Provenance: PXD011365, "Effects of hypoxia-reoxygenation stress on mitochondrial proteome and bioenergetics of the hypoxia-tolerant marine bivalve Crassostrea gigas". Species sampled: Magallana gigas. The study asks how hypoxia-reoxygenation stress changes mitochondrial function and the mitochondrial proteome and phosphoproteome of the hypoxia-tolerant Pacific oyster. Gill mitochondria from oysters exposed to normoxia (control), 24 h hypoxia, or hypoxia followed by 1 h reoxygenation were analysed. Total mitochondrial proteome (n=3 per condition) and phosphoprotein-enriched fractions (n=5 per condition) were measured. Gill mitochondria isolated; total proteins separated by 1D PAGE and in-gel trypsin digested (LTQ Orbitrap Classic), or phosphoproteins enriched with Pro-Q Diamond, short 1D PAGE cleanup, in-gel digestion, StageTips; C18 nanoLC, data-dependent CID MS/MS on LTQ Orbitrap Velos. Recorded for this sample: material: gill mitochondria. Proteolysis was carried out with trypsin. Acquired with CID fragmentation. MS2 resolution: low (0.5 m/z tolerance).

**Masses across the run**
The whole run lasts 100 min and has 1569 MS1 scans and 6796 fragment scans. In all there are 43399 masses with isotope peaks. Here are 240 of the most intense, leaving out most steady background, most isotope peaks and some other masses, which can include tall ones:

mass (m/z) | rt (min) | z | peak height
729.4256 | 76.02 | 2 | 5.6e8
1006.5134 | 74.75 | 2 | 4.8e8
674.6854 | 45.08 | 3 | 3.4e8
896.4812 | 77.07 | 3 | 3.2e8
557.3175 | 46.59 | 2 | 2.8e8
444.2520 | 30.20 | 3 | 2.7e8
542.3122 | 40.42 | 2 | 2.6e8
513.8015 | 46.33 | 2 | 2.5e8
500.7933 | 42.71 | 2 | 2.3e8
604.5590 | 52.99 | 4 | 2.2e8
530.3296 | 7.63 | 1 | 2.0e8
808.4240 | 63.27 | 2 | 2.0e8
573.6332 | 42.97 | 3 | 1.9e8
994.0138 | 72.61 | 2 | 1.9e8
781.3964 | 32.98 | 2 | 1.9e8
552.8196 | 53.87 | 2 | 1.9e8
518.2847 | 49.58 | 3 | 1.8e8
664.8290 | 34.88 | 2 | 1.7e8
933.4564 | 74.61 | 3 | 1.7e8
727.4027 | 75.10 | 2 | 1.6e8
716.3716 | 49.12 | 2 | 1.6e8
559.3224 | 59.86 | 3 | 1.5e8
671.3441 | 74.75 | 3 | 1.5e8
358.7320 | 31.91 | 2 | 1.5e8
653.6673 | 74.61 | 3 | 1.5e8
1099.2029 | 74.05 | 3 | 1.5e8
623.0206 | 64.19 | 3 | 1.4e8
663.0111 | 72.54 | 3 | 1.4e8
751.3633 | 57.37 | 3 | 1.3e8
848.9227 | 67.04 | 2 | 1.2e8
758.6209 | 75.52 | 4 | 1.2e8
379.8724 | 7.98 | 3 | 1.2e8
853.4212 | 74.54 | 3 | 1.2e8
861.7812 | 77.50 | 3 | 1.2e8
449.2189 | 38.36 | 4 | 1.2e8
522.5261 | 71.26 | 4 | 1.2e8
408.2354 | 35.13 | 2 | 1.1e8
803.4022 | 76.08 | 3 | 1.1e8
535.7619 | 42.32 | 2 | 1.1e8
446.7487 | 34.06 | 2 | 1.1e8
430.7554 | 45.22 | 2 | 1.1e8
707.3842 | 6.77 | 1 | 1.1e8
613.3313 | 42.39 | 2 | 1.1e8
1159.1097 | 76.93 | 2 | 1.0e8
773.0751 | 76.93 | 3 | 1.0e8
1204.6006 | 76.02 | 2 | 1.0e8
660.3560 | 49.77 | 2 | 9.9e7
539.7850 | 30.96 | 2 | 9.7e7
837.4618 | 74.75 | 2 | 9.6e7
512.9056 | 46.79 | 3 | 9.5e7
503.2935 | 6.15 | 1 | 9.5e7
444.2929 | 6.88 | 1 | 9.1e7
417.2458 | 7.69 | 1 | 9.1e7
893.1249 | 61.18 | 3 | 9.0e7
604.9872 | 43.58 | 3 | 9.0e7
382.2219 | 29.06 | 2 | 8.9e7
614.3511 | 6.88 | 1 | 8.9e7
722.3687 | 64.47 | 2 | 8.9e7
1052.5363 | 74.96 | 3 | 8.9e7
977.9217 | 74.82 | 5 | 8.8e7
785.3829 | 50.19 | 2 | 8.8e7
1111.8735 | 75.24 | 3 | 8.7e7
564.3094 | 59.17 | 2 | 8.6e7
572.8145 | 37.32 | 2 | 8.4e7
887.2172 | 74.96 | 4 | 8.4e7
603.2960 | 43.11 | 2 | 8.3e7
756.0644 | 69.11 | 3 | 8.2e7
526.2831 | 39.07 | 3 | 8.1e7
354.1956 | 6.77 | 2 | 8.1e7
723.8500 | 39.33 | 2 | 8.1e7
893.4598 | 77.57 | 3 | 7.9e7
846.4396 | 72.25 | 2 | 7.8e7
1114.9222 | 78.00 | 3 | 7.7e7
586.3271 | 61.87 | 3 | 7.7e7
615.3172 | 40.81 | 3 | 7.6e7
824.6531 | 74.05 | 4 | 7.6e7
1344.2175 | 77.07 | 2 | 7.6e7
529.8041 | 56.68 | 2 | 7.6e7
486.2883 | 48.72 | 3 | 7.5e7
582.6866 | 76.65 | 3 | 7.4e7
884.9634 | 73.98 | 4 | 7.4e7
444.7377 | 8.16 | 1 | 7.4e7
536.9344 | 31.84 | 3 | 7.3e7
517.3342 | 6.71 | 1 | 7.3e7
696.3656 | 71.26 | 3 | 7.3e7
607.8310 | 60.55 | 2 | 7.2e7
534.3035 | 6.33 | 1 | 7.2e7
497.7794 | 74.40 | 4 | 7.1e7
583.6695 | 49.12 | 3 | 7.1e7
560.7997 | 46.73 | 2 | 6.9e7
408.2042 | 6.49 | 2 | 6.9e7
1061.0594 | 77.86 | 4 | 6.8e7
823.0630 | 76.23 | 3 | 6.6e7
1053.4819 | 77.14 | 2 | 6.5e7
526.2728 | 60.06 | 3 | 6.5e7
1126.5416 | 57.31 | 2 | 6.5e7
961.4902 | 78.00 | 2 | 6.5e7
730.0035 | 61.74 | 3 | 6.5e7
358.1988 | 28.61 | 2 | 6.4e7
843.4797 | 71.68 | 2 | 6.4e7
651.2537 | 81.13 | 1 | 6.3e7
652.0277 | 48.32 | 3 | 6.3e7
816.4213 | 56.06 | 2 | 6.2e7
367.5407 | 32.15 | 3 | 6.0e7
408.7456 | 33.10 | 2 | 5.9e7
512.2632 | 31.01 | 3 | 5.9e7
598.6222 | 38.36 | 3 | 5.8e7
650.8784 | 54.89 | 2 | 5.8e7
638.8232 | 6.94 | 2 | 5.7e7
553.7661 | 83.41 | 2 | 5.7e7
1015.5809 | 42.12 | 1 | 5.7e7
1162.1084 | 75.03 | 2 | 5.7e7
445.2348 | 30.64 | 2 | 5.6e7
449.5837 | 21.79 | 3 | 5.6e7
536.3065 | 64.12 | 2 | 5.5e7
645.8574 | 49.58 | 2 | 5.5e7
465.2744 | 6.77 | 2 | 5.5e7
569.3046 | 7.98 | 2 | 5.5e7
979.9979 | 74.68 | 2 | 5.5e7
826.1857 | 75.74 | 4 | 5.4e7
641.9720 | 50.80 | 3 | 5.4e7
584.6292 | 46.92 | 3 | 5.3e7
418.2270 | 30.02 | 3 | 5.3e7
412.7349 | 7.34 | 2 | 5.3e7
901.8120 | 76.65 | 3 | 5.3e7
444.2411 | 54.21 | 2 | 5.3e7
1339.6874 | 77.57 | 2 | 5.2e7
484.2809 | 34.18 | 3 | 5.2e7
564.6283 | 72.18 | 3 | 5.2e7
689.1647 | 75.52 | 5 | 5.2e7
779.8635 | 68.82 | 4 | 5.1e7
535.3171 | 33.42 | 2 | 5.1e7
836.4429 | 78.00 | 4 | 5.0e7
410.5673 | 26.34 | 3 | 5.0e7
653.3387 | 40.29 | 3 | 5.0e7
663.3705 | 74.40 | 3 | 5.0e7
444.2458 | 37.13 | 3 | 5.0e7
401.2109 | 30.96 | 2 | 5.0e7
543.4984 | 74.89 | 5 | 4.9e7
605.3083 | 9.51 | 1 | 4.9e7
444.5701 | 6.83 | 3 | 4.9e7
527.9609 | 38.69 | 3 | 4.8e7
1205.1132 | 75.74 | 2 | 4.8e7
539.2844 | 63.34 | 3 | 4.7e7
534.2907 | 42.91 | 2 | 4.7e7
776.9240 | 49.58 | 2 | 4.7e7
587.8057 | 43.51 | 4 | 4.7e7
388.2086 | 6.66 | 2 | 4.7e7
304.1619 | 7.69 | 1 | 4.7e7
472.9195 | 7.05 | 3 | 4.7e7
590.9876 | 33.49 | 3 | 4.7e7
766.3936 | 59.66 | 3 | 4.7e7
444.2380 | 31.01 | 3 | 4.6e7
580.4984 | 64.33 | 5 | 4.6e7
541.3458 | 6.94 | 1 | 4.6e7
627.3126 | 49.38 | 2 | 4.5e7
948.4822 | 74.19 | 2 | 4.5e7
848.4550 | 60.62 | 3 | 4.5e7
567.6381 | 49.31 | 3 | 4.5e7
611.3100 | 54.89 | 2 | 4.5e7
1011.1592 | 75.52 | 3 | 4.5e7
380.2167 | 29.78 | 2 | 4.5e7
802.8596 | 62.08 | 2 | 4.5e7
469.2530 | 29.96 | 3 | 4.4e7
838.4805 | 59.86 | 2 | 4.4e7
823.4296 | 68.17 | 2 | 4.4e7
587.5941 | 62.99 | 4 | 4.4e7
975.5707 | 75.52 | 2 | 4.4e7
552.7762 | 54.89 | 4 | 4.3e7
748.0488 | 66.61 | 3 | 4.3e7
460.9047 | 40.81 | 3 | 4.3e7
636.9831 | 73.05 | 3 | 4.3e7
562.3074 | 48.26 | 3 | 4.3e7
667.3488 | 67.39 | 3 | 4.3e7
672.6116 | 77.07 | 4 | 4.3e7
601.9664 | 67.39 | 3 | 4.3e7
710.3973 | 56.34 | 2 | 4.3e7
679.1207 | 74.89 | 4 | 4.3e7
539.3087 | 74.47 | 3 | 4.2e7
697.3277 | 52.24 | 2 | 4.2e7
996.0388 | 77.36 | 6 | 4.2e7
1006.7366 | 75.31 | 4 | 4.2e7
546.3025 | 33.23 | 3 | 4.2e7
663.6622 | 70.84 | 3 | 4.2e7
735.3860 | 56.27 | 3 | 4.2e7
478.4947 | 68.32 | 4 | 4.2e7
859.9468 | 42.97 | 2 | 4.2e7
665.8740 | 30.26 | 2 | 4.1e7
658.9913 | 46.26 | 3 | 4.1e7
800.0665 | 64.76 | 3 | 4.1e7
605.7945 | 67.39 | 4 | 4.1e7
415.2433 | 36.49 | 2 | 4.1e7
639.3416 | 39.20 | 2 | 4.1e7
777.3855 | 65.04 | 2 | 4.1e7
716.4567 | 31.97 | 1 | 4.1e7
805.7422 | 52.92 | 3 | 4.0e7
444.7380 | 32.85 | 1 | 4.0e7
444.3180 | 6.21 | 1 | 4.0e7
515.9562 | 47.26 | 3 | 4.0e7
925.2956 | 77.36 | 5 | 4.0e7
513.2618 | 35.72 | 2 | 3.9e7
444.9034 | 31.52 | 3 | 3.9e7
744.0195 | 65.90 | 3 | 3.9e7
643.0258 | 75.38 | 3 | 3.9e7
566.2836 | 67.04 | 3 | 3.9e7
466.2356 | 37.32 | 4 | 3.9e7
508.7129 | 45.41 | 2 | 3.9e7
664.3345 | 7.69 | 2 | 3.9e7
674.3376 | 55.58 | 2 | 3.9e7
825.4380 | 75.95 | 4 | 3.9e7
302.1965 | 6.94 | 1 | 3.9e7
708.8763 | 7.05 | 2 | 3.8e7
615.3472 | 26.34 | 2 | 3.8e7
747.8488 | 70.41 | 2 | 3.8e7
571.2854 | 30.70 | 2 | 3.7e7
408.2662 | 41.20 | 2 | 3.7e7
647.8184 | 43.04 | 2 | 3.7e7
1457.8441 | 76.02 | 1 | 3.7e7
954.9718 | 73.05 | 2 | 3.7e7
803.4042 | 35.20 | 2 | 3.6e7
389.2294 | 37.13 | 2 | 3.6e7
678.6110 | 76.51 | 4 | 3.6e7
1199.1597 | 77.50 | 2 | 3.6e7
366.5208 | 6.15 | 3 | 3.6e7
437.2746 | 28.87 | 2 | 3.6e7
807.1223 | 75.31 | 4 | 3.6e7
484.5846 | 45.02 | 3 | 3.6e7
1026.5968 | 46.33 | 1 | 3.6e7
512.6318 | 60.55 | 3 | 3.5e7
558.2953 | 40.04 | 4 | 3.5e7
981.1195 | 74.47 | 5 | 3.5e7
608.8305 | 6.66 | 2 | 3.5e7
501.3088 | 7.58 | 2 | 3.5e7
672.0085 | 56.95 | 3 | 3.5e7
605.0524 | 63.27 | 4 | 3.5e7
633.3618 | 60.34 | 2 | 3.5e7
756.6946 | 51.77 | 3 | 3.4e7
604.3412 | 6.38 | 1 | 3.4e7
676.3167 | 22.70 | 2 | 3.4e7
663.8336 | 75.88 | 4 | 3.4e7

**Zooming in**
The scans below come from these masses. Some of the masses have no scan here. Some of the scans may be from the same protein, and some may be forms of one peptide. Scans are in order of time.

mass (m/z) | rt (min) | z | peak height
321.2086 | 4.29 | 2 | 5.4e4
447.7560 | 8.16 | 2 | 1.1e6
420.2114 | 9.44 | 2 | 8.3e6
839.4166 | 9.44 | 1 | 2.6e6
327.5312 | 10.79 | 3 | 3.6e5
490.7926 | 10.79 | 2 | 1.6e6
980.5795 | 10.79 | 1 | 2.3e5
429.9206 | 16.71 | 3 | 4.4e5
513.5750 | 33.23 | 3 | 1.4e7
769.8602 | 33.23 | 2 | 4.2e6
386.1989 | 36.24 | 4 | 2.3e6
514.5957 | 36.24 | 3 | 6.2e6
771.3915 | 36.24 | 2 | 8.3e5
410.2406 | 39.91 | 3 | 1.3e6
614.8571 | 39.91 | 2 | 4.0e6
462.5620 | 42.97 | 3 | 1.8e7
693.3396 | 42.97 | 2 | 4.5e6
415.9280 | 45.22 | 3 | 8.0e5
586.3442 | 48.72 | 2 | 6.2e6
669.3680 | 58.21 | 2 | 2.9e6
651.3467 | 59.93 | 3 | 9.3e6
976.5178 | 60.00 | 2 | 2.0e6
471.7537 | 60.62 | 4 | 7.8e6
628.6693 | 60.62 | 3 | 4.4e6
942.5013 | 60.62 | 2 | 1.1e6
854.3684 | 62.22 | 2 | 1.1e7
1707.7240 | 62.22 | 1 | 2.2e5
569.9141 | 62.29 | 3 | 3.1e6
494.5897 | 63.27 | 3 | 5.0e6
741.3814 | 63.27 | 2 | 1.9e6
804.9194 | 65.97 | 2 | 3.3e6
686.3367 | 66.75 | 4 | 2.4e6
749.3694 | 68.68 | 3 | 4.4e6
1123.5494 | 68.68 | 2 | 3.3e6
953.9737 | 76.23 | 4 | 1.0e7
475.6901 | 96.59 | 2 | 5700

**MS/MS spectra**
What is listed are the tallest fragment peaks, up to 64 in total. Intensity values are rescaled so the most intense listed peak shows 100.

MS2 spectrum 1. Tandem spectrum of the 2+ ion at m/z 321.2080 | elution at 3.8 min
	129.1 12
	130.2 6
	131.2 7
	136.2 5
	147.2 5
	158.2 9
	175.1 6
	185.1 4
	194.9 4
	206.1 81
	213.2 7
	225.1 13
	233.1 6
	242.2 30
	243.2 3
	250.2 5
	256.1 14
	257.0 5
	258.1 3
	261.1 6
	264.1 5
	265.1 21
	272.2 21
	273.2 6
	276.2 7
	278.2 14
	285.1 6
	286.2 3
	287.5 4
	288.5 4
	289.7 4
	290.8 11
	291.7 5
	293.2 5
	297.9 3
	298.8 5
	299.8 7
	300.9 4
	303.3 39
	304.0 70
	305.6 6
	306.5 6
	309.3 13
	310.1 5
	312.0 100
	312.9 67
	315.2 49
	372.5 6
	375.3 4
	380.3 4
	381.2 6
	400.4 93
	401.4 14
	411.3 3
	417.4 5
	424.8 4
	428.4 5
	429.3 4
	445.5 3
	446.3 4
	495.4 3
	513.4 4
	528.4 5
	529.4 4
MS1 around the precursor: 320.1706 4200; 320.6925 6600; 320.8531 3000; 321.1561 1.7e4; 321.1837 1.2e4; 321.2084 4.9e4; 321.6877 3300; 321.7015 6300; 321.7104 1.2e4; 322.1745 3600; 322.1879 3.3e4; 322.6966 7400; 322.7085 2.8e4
Ranked matches: none found

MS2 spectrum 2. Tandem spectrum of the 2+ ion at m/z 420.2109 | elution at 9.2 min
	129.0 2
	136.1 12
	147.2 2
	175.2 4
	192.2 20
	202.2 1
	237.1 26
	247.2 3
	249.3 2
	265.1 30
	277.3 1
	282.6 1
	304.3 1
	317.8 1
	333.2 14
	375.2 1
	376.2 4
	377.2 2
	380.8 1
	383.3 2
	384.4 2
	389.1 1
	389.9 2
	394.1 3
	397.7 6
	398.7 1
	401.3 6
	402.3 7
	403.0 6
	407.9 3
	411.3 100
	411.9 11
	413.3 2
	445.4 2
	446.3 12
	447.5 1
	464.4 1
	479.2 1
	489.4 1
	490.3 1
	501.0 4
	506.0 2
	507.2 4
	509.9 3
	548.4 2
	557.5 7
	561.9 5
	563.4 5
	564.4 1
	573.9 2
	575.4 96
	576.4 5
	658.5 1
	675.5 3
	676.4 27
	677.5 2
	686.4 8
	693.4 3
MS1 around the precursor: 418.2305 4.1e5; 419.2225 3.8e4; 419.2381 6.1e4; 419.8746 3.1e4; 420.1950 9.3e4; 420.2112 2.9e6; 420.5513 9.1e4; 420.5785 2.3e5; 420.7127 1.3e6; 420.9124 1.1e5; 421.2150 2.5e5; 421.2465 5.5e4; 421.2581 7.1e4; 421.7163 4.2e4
Ranked matches: {"YTELGEK": "99%"}
From: Protein disulfide-isomerase (A0A8W8I1E8, Magallana gigas)
Assignments: 147.2 [y1] | 237.1 [a2] | 247.2 [b2-H2O] | 265.1 [b2] | 333.2 [y3] | 376.2 [b3-H2O] | 394.1 [b3] | 411.3 [prec-H2O^2] | 446.3 [y4] | 447.5 [y4+i] | 507.2 [b4] | 575.4 [y5] | 576.4 [y5+i] | 675.5 [b6-H2O] | 676.4 [y6] | 677.5 [y6+i] | 693.4 [b6]

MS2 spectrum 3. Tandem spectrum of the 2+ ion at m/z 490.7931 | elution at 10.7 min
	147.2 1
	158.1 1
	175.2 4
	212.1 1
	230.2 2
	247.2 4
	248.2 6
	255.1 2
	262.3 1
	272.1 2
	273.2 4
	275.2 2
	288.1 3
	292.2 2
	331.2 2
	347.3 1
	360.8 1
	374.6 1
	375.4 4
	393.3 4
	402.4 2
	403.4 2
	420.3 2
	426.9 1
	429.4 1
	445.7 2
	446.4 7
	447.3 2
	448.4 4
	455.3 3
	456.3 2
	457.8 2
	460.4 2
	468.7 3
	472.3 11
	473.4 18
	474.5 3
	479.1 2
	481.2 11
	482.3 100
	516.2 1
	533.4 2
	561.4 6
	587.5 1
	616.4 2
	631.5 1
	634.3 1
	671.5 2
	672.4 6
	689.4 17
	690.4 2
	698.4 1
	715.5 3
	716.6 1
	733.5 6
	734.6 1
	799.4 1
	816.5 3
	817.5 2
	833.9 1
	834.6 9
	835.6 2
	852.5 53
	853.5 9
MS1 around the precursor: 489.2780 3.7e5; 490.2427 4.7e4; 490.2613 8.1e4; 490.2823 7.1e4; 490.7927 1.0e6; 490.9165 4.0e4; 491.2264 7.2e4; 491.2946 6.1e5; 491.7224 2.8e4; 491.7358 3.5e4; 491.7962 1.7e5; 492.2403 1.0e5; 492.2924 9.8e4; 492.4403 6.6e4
Ranked matches: {"KYQLTVTK": "99%"}
From: Sulfite oxidase (A0A8W8LD52, Magallana gigas)
Assignments: 230.2 [y2-H2O] | 248.2 [y2] | 275.2 [b2-NH3] | 292.2 [b2] | 448.4 [y4] | 533.4 [b4] | 561.4 [y5] | 671.5 [y6-H2O] | 672.4 [y6-NH3] | 689.4 [y6] | 690.4 [y6+i] | 715.5 [b6-H2O] | 716.6 [b6-H2O+i] | 733.5 [b6] | 734.6 [b6+i] | 816.5 [b7-H2O] | 834.6 [b7] | 852.5 [y7] | 853.5 [y7+i]

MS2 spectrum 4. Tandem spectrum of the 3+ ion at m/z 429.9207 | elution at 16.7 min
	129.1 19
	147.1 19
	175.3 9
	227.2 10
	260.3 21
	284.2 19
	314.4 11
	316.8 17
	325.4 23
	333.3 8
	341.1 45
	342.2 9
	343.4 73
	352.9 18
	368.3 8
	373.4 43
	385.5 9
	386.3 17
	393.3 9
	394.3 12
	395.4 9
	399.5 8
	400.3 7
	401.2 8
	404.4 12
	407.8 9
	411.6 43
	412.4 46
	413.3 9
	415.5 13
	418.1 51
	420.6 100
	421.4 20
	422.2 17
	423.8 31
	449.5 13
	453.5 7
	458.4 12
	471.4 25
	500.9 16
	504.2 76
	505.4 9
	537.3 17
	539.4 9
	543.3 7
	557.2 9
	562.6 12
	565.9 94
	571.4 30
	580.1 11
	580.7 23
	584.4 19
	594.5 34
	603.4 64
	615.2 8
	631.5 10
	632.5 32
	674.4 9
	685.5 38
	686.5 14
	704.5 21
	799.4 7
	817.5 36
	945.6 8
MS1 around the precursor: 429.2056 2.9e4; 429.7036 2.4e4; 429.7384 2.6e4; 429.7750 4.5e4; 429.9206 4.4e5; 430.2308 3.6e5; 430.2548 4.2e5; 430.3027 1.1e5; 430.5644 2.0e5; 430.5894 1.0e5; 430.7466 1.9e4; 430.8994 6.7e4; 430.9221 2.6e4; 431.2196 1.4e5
Ranked matches: {"RSEMVTIKPVK": "99%"}
From: Sulfite oxidase (A0A8W8LD52, Magallana gigas)
Assignments: 129.1 [a1 or y1-H2O] | 147.1 [y1] | 227.2 [b2-NH3] | 343.4 [y6^2 or y3] | 352.9 [b6^2] | 373.4 [b3] | 449.5 [y8-H2O^2] | 453.5 [y4-H2O] | 458.4 [y8^2] | 471.4 [y4] | 504.2 [b4] | 505.4 [b4+i] | 562.6 [b10-H2O^2] | 571.4 [b10^2] | 584.4 [y5] | 603.4 [b5] | 685.5 [y6] | 686.5 [y6+i] | 704.5 [b6] | 799.4 [b7-H2O] | 817.5 [b7] | 945.6 [b8]

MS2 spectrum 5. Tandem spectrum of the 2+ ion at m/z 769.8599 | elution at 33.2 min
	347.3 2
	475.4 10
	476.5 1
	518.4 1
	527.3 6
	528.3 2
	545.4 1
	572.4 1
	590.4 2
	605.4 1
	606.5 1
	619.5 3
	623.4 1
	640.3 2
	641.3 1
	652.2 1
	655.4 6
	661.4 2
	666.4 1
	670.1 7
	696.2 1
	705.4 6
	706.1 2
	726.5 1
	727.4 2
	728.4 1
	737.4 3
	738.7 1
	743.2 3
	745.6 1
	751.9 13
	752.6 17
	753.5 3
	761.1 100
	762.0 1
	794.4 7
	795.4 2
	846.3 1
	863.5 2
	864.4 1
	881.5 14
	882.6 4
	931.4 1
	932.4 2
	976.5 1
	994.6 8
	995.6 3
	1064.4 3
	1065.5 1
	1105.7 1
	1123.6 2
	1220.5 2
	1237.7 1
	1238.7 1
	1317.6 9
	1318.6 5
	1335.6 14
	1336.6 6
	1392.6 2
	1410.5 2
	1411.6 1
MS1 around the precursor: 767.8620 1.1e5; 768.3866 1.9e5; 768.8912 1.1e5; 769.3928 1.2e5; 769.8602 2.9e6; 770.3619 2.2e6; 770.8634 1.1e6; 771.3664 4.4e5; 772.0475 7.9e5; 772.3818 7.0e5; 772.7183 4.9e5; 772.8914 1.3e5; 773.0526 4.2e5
Ranked matches: {"EATNELSGFDRDGK": "99%"}
From: Protein disulfide-isomerase (A0A8W8I1E8, Magallana gigas)
Assignments: 475.4 [y4] | 476.5 [y4+i] | 527.3 [b5-H2O] | 590.4 [y5] | 619.5 [y11^2] | 640.3 [b6-H2O] | 670.1 [y12^2] | 705.4 [y13^2] | 737.4 [y6] | 761.1 [prec-H2O^2] | 794.4 [y7] | 795.4 [y7+i] | 863.5 [y8-H2O] | 881.5 [y8] | 882.6 [y8+i] | 994.6 [y9] | 995.6 [y9+i] | 1064.4 [b10] | 1065.5 [b10+i] | 1317.6 [b12-H2O] | 1335.6 [b12] | 1336.6 [b12+i] | 1392.6 [b13]

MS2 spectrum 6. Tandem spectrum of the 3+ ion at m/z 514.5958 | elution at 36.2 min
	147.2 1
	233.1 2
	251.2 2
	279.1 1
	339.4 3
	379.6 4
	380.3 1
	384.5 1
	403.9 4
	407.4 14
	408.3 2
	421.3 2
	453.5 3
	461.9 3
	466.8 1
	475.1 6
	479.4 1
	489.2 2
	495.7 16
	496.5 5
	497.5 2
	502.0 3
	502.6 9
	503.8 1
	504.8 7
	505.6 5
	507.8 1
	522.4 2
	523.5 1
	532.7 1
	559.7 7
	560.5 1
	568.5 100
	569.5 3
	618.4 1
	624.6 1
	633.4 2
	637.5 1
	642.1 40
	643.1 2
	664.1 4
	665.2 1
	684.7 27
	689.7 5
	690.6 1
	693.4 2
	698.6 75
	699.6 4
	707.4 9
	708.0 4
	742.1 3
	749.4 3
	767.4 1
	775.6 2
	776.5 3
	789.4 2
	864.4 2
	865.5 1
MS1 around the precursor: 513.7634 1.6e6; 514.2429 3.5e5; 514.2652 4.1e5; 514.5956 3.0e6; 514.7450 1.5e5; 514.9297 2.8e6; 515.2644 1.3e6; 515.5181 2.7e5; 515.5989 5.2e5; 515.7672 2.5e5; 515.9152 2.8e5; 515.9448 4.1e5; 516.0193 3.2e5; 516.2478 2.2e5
Ranked matches: {"RYSGGREVDDFLK": "99%"}
From: Protein disulfide-isomerase (A0A8W8I1E8, Magallana gigas)
Assignments: 339.4 [b6^2] | 403.9 [b7^2] | 407.4 [y3 or b3] | 453.5 [b8^2] | 522.4 [y4] | 523.5 [y4+i] | 568.5 [y10^2 or b10^2] | 642.1 [b11^2] | 684.7 [y12-H2O^2 or y12-NH3^2] | 698.6 [b12^2]

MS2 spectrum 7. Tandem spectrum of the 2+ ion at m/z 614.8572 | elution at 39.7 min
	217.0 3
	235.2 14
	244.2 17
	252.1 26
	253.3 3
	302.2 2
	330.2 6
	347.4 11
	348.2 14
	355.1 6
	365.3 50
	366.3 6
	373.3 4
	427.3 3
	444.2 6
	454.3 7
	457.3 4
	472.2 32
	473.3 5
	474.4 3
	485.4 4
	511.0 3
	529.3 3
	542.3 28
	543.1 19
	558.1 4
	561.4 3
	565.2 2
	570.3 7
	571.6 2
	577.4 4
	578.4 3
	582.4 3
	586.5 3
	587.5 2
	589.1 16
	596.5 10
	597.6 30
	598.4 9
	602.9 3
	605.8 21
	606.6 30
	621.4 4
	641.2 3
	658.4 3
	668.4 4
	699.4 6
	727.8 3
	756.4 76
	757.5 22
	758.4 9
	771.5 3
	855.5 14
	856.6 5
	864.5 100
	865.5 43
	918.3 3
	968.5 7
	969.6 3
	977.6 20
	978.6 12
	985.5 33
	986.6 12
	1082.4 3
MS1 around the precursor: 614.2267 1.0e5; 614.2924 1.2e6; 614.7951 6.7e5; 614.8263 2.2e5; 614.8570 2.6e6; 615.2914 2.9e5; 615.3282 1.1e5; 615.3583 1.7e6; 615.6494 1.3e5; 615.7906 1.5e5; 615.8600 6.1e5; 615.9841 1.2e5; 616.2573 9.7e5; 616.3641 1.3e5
Ranked matches: {"NHLPVPVIDPK": "99%"}
From: Sulfite oxidase (A0A8W8LD52, Magallana gigas)
Assignments: 235.2 [b2-NH3] | 244.2 [y2] | 252.1 [b2] | 348.2 [b3-NH3] | 365.3 [b3] | 366.3 [b3+i] | 444.2 [b4-H2O] | 454.3 [y4-H2O] | 472.2 [y4] | 473.3 [y4+i] | 561.4 [b5] | 605.8 [prec-H2O^2] | 658.4 [b6] | 668.4 [y6] | 757.5 [b7] | 758.4 [b7+i] | 864.5 [y8] | 865.5 [y8+i] | 968.5 [b9-NH3] | 969.6 [b9-NH3+i] | 977.6 [y9] | 978.6 [y9+i] | 985.5 [b9] | 986.6 [b9+i]

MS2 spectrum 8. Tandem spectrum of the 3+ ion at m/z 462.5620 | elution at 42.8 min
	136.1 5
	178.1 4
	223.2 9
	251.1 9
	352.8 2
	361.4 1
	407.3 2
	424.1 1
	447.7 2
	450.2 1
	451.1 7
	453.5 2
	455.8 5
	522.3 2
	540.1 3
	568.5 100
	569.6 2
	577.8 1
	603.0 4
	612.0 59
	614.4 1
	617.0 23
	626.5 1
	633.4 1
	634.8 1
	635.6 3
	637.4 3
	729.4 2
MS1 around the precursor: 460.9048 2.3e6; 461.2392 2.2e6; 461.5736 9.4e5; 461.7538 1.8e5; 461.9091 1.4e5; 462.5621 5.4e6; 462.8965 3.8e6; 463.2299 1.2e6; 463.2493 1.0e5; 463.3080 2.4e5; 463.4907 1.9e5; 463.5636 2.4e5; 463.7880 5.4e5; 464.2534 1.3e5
Ranked matches: {"YSGGREVDDFLK": "99%"}
From: Protein disulfide-isomerase (A0A8W8I1E8, Magallana gigas)
Assignments: 223.2 [a2] | 251.1 [b2] | 522.3 [y4] | 540.1 [y9^2] | 568.5 [y10^2] | 603.0 [y11-H2O^2] | 612.0 [y11^2] | 637.4 [y5]

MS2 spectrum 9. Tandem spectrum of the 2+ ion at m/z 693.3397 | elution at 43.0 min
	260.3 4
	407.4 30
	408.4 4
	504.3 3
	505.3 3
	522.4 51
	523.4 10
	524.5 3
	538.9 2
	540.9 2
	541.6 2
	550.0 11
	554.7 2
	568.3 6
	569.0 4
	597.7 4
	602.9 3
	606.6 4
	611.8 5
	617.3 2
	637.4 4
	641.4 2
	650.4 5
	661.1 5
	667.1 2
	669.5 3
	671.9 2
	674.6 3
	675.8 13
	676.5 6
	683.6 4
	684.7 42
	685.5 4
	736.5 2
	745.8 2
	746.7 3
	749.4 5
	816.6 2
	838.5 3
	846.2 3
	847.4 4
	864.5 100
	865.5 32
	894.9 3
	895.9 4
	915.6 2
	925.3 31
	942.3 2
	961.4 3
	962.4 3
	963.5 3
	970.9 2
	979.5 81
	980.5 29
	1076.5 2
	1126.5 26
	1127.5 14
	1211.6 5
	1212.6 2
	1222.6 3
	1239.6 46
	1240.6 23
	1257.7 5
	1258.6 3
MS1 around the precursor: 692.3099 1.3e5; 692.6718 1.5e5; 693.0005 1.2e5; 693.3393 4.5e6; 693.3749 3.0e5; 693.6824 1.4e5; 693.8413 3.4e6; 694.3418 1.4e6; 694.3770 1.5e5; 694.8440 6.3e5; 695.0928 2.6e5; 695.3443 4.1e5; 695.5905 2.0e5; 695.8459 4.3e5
Same neutral mass as scan 8, in a different charge state and at about the same time. Shared peaks include scan 8's y4, y5 and y10^2.
Ranked matches: {"YSGGREVDDFLK": "99%"}
From: Protein disulfide-isomerase (A0A8W8I1E8, Magallana gigas)
Assignments: 260.3 [y2] | 407.4 [y3] | 408.4 [y3+i] | 505.3 [y4-NH3] | 522.4 [y4] | 523.4 [y4+i] | 568.3 [y10^2] | 637.4 [y5] | 650.4 [b6] | 684.7 [prec-H2O^2] | 736.5 [y6] | 749.4 [b7] | 864.5 [b8] | 865.5 [y7] | 961.4 [b9-H2O] | 962.4 [b9-NH3] | 979.5 [b9] | 980.5 [b9+i] | 1126.5 [b10] | 1127.5 [b10+i] | 1211.6 [a11] | 1239.6 [b11] | 1240.6 [b11+i]

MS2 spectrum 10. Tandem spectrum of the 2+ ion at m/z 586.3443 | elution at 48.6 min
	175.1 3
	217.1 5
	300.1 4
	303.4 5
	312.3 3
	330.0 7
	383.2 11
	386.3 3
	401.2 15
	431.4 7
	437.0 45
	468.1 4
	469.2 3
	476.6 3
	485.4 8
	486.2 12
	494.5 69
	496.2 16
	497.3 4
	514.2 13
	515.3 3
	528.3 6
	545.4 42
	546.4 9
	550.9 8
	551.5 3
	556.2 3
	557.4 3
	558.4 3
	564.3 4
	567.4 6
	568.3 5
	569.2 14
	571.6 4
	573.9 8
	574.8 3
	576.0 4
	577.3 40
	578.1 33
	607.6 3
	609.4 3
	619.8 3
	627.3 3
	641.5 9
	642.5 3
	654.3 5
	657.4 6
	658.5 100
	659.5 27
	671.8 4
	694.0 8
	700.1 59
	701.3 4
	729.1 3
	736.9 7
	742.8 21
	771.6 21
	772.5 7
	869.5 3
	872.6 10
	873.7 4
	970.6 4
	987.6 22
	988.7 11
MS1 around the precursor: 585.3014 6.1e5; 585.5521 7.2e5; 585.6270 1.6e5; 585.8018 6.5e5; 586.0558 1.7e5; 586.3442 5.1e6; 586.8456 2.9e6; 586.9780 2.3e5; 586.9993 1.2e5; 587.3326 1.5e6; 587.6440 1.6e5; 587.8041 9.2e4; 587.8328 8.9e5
Ranked matches: not identified

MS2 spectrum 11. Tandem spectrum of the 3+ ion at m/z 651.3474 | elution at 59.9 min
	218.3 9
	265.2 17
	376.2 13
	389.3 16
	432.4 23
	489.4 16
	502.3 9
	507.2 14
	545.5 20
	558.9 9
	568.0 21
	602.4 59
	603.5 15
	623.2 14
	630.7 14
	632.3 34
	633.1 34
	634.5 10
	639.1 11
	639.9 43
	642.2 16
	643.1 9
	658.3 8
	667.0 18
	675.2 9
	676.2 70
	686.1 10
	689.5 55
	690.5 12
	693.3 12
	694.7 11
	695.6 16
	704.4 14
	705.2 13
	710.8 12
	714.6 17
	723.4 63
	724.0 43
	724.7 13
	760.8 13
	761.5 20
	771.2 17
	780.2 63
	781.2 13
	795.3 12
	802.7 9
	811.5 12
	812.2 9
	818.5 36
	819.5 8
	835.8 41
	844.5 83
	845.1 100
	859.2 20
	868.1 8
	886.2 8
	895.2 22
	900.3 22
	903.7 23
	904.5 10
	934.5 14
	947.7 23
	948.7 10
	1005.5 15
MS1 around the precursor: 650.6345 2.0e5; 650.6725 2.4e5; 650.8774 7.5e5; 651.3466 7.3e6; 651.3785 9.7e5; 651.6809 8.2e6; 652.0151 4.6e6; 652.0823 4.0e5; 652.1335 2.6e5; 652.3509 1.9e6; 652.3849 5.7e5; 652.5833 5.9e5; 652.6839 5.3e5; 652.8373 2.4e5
Ranked matches: {"YTELGEKLAEESGITIAK": "99%"}
From: Protein disulfide-isomerase (A0A8W8I1E8, Magallana gigas)
Assignments: 218.3 [y2] | 265.2 [b2] | 376.2 [b3-H2O] | 432.4 [y4] | 545.5 [y5] | 568.0 [b10^2] | 602.4 [y6] | 603.5 [y6+i] | 630.7 [y12^2] | 632.3 [b11^2] | 667.0 [b12-H2O^2] | 676.2 [b12^2] | 689.5 [y7] | 690.5 [y7+i] | 693.3 [b6] | 704.4 [b13^2] | 723.4 [y14^2] | 780.2 [y15^2] | 811.5 [b15^2] | 818.5 [y8] | 819.5 [y8+i] | 844.5 [y16^2] | 868.1 [b16^2] | 895.2 [y17^2] | 903.7 [b17^2] | 934.5 [b8] | 947.7 [y9] | 948.7 [y9+i] | 1005.5 [b9]

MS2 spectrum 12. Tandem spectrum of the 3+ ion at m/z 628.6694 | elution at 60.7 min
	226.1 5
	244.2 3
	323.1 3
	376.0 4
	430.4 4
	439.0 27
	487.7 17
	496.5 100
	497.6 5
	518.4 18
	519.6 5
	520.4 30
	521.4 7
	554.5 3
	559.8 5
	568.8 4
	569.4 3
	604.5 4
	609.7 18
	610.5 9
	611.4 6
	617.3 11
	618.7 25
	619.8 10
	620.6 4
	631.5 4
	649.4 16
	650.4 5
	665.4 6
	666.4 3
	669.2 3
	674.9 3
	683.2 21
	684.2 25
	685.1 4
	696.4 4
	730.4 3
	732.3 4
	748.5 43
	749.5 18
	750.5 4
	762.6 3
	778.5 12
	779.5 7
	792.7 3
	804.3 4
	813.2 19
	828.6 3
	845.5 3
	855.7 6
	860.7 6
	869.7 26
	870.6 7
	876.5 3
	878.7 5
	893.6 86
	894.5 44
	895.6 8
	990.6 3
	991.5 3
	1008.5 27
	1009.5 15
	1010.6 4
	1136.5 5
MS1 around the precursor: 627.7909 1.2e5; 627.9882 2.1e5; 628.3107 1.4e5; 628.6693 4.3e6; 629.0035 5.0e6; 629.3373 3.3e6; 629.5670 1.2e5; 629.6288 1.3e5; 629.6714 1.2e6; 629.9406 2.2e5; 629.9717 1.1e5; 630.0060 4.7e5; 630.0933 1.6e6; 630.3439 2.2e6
Ranked matches: {"FVRDFLDDKVEPYLK": "99%"}
From: Protein disulfide-isomerase (A0A8W8I1E8, Magallana gigas)
Assignments: 439.0 [y7^2] | 496.5 [y8^2] | 518.4 [b4] | 519.6 [b4+i] | 520.4 [y4] | 521.4 [y4+i] | 568.8 [b9^2] | 618.7 [b10^2] | 631.5 [y5-H2O] | 649.4 [y5] | 650.4 [y5+i] | 665.4 [b5] | 666.4 [b5+i] | 683.2 [b11^2] | 684.2 [y11^2] | 748.5 [y6] | 749.5 [y6+i] | 778.5 [b6] | 779.5 [b6+i] | 813.2 [b13^2] | 869.7 [b14^2] | 893.6 [b7] | 894.5 [b7+i] | 990.6 [b8-H2O] | 1008.5 [b8] | 1009.5 [b8+i]

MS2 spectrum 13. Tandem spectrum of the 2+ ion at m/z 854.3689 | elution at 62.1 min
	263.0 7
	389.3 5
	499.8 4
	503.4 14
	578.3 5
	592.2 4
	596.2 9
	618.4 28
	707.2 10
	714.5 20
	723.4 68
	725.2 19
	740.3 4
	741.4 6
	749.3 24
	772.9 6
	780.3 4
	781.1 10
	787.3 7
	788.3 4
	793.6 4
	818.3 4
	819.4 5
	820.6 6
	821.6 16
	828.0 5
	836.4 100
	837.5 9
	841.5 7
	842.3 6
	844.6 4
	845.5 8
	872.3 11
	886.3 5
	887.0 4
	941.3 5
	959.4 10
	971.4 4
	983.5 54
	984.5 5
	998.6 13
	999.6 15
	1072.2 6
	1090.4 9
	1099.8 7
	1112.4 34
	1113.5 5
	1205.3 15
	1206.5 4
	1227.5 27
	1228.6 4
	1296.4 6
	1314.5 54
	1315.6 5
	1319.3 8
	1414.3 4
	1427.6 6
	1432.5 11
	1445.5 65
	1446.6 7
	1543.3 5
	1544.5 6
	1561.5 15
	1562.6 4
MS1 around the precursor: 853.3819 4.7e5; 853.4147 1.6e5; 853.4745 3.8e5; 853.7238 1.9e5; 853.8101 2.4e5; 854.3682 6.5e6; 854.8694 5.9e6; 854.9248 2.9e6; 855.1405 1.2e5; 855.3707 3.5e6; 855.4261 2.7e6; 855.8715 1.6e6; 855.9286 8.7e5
Ranked matches: {"YVMSDEFSMDNLEK": "99%"}
From: Protein disulfide-isomerase (A0A8W8I1E8, Magallana gigas)
Assignments: 263.0 [b2] | 389.3 [y3] | 503.4 [y4] | 578.3 [b5-H2O] | 596.2 [b5] | 618.4 [y5] | 707.2 [b6-H2O] | 714.5 [y12-H2O^2] | 723.4 [y12^2] | 725.2 [b6] | 749.3 [y6] | 772.9 [y13^2] | 818.3 [y7-H2O] | 819.4 [y7-NH3] | 836.4 [y7] | 837.5 [y7+i] | 845.5 [prec-H2O^2] | 872.3 [b7] | 941.3 [b8-H2O] | 959.4 [b8] | 983.5 [y8] | 984.5 [y8+i] | 1090.4 [b9] | 1112.4 [y9] | 1113.5 [y9+i] | 1205.3 [b10] | 1206.5 [b10+i] | 1227.5 [y10] | 1228.6 [y10+i] | 1296.4 [y11-H2O] | 1314.5 [y11] | 1315.6 [y11+i] | 1319.3 [b11] | 1427.6 [y12-H2O] | 1432.5 [b12] | 1445.5 [y12] | 1446.6 [y12+i] | 1561.5 [b13] | 1562.6 [b13+i]

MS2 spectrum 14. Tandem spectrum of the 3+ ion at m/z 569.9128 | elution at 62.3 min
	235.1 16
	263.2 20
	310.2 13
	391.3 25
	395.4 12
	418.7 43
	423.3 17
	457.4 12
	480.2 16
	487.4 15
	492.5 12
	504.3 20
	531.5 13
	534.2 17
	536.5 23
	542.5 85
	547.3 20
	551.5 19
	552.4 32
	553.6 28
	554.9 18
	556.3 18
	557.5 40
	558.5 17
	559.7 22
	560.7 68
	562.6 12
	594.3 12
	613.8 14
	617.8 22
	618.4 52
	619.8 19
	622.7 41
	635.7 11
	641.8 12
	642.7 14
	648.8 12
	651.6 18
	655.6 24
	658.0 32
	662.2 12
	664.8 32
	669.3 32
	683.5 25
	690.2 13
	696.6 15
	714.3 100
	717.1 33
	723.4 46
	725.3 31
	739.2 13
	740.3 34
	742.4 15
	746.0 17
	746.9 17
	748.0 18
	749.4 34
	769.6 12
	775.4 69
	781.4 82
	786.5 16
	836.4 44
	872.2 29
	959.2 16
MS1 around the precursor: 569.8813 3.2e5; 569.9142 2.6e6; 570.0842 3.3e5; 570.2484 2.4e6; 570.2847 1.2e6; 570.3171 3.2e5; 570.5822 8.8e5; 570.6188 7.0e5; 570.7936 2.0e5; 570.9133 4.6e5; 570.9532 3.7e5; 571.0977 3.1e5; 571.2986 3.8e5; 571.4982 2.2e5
The same neutral mass as scan 13, at another charge and at about the same time. Shared peaks include that scan's b2, b6, y5, y6, y7 and y12^2.
Ranked matches: {"YVMSDEFSMDNLEK": "99%"}
From: Protein disulfide-isomerase (A0A8W8I1E8, Magallana gigas)
Assignments: 235.1 [a2] | 263.2 [b2] | 418.7 [y7^2] | 480.2 [b8^2] | 492.5 [y8^2] | 594.3 [b10-H2O^2] | 618.4 [y5] | 658.0 [y11^2] | 717.1 [b12^2] | 723.4 [y12^2] | 725.3 [b6] | 749.4 [y6] | 781.4 [b13^2] | 836.4 [y7]

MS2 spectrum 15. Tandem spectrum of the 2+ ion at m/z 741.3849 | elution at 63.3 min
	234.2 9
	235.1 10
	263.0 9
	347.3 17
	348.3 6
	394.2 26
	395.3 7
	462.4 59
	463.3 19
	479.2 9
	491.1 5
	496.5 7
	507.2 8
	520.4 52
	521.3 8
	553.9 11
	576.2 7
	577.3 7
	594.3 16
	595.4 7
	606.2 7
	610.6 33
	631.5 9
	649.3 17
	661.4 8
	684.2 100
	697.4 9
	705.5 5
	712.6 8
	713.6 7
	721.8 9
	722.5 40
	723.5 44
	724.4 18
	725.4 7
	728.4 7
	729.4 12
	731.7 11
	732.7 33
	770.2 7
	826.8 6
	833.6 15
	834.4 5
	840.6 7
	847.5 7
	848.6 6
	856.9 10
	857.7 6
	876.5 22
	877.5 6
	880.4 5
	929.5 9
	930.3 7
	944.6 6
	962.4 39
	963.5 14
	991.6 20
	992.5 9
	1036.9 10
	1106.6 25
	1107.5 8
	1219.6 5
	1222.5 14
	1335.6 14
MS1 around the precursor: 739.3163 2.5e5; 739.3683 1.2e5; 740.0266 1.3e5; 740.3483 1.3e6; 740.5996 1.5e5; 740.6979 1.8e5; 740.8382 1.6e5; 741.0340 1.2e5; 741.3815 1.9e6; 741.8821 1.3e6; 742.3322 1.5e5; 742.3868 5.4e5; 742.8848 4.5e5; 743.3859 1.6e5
Against scan 12, this peptide measures about 402.23 Da lighter. The peaks in common include that scan's y4, y5, y8^2 and y11^2. Shifted by that mass: that scan's b5 to 263.0 (b2 here), b7 to 491.1 (b4 here), b8 to 606.2 (b5 here).
Ranked matches: {"DFLDDKVEPYLK": "99%"}
From: Protein disulfide-isomerase (A0A8W8I1E8, Magallana gigas)
Assignments: 235.1 [a2] | 263.0 [b2] | 491.1 [b4] | 496.5 [y8^2] | 520.4 [y4] | 521.3 [y4+i] | 553.9 [y9^2] | 606.2 [b5] | 610.6 [y10^2] | 631.5 [y5-H2O] | 649.3 [y5] | 684.2 [y11^2] | 732.7 [prec-H2O^2] | 833.6 [b7] | 834.4 [b7+i] | 876.5 [y7] | 877.5 [y7+i] | 944.6 [b8-H2O] | 962.4 [b8] | 963.5 [b8+i] | 991.6 [y8] | 992.5 [y8+i] | 1106.6 [y9] | 1107.5 [y9+i] | 1219.6 [y10] | 1222.5 [b10] | 1335.6 [b11]

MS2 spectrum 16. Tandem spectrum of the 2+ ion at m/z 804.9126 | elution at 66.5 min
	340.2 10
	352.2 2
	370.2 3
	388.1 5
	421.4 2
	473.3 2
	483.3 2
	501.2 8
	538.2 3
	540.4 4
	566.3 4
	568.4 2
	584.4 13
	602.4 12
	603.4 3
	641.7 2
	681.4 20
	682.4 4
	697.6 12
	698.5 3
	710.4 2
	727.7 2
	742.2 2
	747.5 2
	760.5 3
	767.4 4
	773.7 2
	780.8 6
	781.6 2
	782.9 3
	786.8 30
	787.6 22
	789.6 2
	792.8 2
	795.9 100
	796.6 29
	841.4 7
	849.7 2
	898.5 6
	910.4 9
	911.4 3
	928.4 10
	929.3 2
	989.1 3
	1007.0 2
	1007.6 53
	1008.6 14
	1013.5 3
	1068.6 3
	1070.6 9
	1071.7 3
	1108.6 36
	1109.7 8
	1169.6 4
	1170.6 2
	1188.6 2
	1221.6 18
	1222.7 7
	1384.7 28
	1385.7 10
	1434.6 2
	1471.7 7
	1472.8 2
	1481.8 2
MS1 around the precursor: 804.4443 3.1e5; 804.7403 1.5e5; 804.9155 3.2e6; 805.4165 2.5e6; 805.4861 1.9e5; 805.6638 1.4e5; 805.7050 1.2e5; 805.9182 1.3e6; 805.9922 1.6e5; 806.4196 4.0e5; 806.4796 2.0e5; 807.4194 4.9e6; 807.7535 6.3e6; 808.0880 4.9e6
Ranked matches: {"HSYLTPNDLFFVR": "99%"}
From: Sulfite oxidase (A0A8W8LD52, Magallana gigas)
Assignments: 370.2 [b3-H2O] | 388.1 [b3] | 421.4 [y3] | 483.3 [b4-H2O] | 501.2 [b4] | 568.4 [y4] | 584.4 [b5-H2O] | 602.4 [b5 or y10-H2O^2] | 681.4 [y5] | 682.4 [y5+i] | 795.9 [prec-H2O^2] | 910.4 [y7 or b8-H2O] | 928.4 [b8] | 929.3 [b8+i] | 1007.6 [y8] | 1008.6 [y8+i] | 1013.5 [a9] | 1108.6 [y9] | 1109.7 [y9+i] | 1188.6 [b10] | 1221.6 [y10] | 1222.7 [y10+i] | 1384.7 [y11] | 1385.7 [y11+i] | 1434.6 [b12] | 1471.7 [y12] | 1472.8 [y12+i]

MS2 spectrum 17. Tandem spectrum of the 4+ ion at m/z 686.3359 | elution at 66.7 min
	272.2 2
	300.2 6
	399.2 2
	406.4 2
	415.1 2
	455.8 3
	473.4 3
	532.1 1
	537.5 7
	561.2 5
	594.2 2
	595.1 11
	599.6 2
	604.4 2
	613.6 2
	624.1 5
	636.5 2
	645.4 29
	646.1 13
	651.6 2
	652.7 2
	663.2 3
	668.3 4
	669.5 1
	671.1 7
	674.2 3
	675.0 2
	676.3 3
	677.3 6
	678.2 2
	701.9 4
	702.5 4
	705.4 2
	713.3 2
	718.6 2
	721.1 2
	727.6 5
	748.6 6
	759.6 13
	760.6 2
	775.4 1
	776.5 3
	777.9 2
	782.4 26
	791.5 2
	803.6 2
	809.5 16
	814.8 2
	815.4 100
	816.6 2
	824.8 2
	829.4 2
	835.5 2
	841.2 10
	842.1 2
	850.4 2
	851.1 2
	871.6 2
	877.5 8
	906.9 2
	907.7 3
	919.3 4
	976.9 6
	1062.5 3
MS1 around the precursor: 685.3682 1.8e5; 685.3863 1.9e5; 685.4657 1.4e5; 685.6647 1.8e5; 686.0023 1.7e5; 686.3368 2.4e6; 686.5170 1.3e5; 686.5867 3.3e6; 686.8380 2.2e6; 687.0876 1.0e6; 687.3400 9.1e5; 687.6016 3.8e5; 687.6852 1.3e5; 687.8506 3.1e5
Ranked matches: {"IWVTYKN(+0.98)GVYDITDYVSNHPGGSR": "90%"}
From: Sulfite oxidase (A0A8W8LD52, Magallana gigas)
Assignments: 272.2 [a2] | 300.2 [b2] | 399.2 [b3] | 473.4 [y5] | 595.1 [y11^2] | 645.4 [y12^2 or b5-H2O] | 701.9 [y13^2] | 727.6 [b12^2] | 759.6 [y14^2] | 782.4 [y21^3] | 815.4 [y22^3] | 835.5 [b14^2] | 841.2 [y15^2] | 1062.5 [b9]

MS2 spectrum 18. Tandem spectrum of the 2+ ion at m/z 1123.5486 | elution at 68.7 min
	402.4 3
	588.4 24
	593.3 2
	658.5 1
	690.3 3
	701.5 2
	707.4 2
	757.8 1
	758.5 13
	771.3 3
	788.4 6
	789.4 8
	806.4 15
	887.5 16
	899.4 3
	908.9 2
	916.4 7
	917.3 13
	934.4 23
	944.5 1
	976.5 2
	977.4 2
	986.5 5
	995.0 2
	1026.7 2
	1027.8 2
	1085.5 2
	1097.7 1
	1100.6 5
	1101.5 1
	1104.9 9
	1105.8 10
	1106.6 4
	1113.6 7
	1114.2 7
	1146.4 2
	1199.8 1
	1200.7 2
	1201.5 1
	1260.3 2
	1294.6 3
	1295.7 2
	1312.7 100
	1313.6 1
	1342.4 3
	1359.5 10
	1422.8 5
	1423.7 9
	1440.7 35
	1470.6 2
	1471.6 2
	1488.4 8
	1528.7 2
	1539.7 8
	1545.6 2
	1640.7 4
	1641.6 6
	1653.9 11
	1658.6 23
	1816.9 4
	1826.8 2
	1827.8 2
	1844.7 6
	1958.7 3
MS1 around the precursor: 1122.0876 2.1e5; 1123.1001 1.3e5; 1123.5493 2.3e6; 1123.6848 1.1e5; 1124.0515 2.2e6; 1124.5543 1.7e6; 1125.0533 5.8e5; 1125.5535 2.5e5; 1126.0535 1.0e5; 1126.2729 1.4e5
Ranked matches: {"AADTAYNVQPDNVEGIWNLR": "99%"}
From: Sulfite oxidase (A0A8W8LD52, Magallana gigas)
Assignments: 588.4 [y4] | 593.3 [b6] | 690.3 [b7-NH3] | 701.5 [y5] | 758.5 [y6] | 788.4 [b8-H2O] | 789.4 [b8-NH3] | 806.4 [b8] | 887.5 [y7] | 908.9 [y15^2] | 916.4 [b9-H2O] | 917.3 [b9-NH3] | 934.4 [b9] | 986.5 [y8] | 1100.6 [y9] | 1101.5 [y9+i] | 1260.3 [b12] | 1294.6 [y11-H2O] | 1312.7 [y11] | 1313.6 [y11+i] | 1342.4 [b13-NH3] | 1359.5 [b13] | 1422.8 [y12-H2O] | 1423.7 [y12-NH3] | 1440.7 [y12] | 1488.4 [b14] | 1539.7 [y13] | 1545.6 [b15] | 1640.7 [b16-H2O] | 1641.6 [b16-NH3] | 1653.9 [y14] | 1658.6 [b16] | 1844.7 [b17] | 1958.7 [b18]

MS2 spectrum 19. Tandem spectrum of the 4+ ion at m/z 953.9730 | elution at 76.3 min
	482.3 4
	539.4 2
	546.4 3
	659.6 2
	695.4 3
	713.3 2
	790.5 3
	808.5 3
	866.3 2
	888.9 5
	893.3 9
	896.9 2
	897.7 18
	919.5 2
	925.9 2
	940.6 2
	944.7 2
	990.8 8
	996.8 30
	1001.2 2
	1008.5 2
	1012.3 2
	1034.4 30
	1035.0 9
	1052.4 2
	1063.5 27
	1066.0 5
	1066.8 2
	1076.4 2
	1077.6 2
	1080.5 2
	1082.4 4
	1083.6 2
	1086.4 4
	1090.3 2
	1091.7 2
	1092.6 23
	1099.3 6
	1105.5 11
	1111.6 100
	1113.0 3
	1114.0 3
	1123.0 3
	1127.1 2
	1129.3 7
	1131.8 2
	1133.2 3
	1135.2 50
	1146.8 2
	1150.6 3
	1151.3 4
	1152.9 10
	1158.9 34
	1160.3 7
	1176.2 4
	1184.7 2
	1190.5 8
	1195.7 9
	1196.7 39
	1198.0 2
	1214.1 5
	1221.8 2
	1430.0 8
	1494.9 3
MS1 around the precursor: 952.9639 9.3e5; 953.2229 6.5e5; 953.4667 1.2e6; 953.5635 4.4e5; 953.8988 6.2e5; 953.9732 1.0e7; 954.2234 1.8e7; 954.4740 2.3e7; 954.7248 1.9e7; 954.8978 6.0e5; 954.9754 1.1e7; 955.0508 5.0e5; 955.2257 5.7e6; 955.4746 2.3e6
Ranked matches: {"ILLAAGSSIEPYWEMYAAHKQEEIYEMLEELR": "99%"}
From: Sulfite oxidase (A0A8W8LD52, Magallana gigas)
Assignments: 482.3 [b5] | 539.4 [b6] | 546.4 [y4] | 659.6 [y5] | 695.4 [b8-H2O] | 713.3 [b8] | 790.5 [y6] | 808.5 [b9-H2O] | 919.5 [y7] | 990.8 [y23-H2O^3 or y23-NH3^3] | 996.8 [y23^3] | 1034.4 [y24^3] | 1063.5 [y25^3] | 1082.4 [y8] | 1083.6 [y8+i] | 1092.6 [y26^3] | 1105.5 [y27-H2O^3 or y27-NH3^3] | 1111.6 [y27^3] | 1135.2 [y28^3] | 1152.9 [y29-H2O^3 or y29-NH3^3] | 1158.9 [y29^3] | 1195.7 [y9] | 1196.7 [y30^3] | 1430.0 [y22^2]

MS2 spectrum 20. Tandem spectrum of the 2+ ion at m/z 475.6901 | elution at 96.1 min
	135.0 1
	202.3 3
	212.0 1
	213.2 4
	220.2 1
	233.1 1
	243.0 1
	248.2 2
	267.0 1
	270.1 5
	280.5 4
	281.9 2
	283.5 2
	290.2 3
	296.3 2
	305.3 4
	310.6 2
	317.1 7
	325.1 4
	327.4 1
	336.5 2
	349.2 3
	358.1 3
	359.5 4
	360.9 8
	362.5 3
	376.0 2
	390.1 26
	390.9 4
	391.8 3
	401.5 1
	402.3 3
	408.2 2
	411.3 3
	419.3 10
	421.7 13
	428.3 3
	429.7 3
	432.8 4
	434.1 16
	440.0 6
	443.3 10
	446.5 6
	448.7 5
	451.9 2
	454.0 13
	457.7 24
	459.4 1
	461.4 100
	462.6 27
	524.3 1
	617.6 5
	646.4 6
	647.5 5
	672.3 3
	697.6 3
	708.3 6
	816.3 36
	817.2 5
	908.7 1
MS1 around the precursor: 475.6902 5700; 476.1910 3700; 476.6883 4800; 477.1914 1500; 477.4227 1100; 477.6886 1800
Ranked matches: unidentified

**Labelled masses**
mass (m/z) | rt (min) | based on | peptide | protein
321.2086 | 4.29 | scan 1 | unknown | -
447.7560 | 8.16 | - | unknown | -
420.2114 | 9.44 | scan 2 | YTELGEK | Protein disulfide-isomerase (A0A8W8I1E8)
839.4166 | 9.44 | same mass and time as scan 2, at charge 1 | YTELGEK | Protein disulfide-isomerase (A0A8W8I1E8)
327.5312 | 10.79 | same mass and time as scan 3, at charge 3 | KYQLTVTK | Sulfite oxidase (A0A8W8LD52)
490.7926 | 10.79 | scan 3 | KYQLTVTK | Sulfite oxidase (A0A8W8LD52)
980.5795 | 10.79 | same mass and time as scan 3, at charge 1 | KYQLTVTK | Sulfite oxidase (A0A8W8LD52)
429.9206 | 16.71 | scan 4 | RSEMVTIKPVK | Sulfite oxidase (A0A8W8LD52)
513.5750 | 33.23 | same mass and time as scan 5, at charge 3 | EATNELSGFDRDGK | Protein disulfide-isomerase (A0A8W8I1E8)
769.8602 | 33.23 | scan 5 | EATNELSGFDRDGK | Protein disulfide-isomerase (A0A8W8I1E8)
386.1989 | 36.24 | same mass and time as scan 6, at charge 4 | RYSGGREVDDFLK | Protein disulfide-isomerase (A0A8W8I1E8)
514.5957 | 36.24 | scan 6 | RYSGGREVDDFLK | Protein disulfide-isomerase (A0A8W8I1E8)
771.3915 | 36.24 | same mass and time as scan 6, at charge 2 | RYSGGREVDDFLK | Protein disulfide-isomerase (A0A8W8I1E8)
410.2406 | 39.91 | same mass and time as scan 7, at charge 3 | NHLPVPVIDPK | Sulfite oxidase (A0A8W8LD52)
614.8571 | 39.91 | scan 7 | NHLPVPVIDPK | Sulfite oxidase (A0A8W8LD52)
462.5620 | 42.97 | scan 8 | YSGGREVDDFLK | Protein disulfide-isomerase (A0A8W8I1E8)
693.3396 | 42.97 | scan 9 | YSGGREVDDFLK | Protein disulfide-isomerase (A0A8W8I1E8)
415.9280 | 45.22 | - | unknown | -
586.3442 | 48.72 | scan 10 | unknown | -
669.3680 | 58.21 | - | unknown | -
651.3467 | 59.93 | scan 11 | YTELGEKLAEESGITIAK | Protein disulfide-isomerase (A0A8W8I1E8)
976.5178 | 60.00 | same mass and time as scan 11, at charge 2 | YTELGEKLAEESGITIAK | Protein disulfide-isomerase (A0A8W8I1E8)
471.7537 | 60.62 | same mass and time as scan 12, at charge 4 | FVRDFLDDKVEPYLK | Protein disulfide-isomerase (A0A8W8I1E8)
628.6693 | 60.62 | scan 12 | FVRDFLDDKVEPYLK | Protein disulfide-isomerase (A0A8W8I1E8)
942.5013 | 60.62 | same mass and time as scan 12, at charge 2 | FVRDFLDDKVEPYLK | Protein disulfide-isomerase (A0A8W8I1E8)
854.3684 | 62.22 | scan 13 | YVMSDEFSMDNLEK | Protein disulfide-isomerase (A0A8W8I1E8)
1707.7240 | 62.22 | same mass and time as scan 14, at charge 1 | YVMSDEFSMDNLEK | Protein disulfide-isomerase (A0A8W8I1E8)
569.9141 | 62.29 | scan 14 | YVMSDEFSMDNLEK | Protein disulfide-isomerase (A0A8W8I1E8)
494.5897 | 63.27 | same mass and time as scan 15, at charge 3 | DFLDDKVEPYLK | Protein disulfide-isomerase (A0A8W8I1E8)
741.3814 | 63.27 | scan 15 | DFLDDKVEPYLK | Protein disulfide-isomerase (A0A8W8I1E8)
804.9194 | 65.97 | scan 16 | HSYLTPNDLFFVR | Sulfite oxidase (A0A8W8LD52)
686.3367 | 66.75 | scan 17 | IWVTYKN(+0.98)GVYDITDYVSNHPGGSR | Sulfite oxidase (A0A8W8LD52)
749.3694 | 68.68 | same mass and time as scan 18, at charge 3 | AADTAYNVQPDNVEGIWNLR | Sulfite oxidase (A0A8W8LD52)
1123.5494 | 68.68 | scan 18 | AADTAYNVQPDNVEGIWNLR | Sulfite oxidase (A0A8W8LD52)
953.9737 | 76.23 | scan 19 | ILLAAGSSIEPYWEMYAAHKQEEIYEMLEELR | Sulfite oxidase (A0A8W8LD52)
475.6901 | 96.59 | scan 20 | unknown | -

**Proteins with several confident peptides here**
- Scans 2, 5, 6, 8, 9, 11, 12, 13, 14 and 15: 8 peptides of Protein disulfide-isomerase (A0A8W8I1E8, Magallana gigas). These scans cover residues 325-353, 403-420, 453-465 and 470-483 of its 492 residues.
- Scans 3, 4, 7, 16, 17, 18 and 19: 7 peptides of Sulfite oxidase (A0A8W8LD52, Magallana gigas). These scans cover residues 131-186, 234-265, 299-309 and 543-562 of its 579 residues.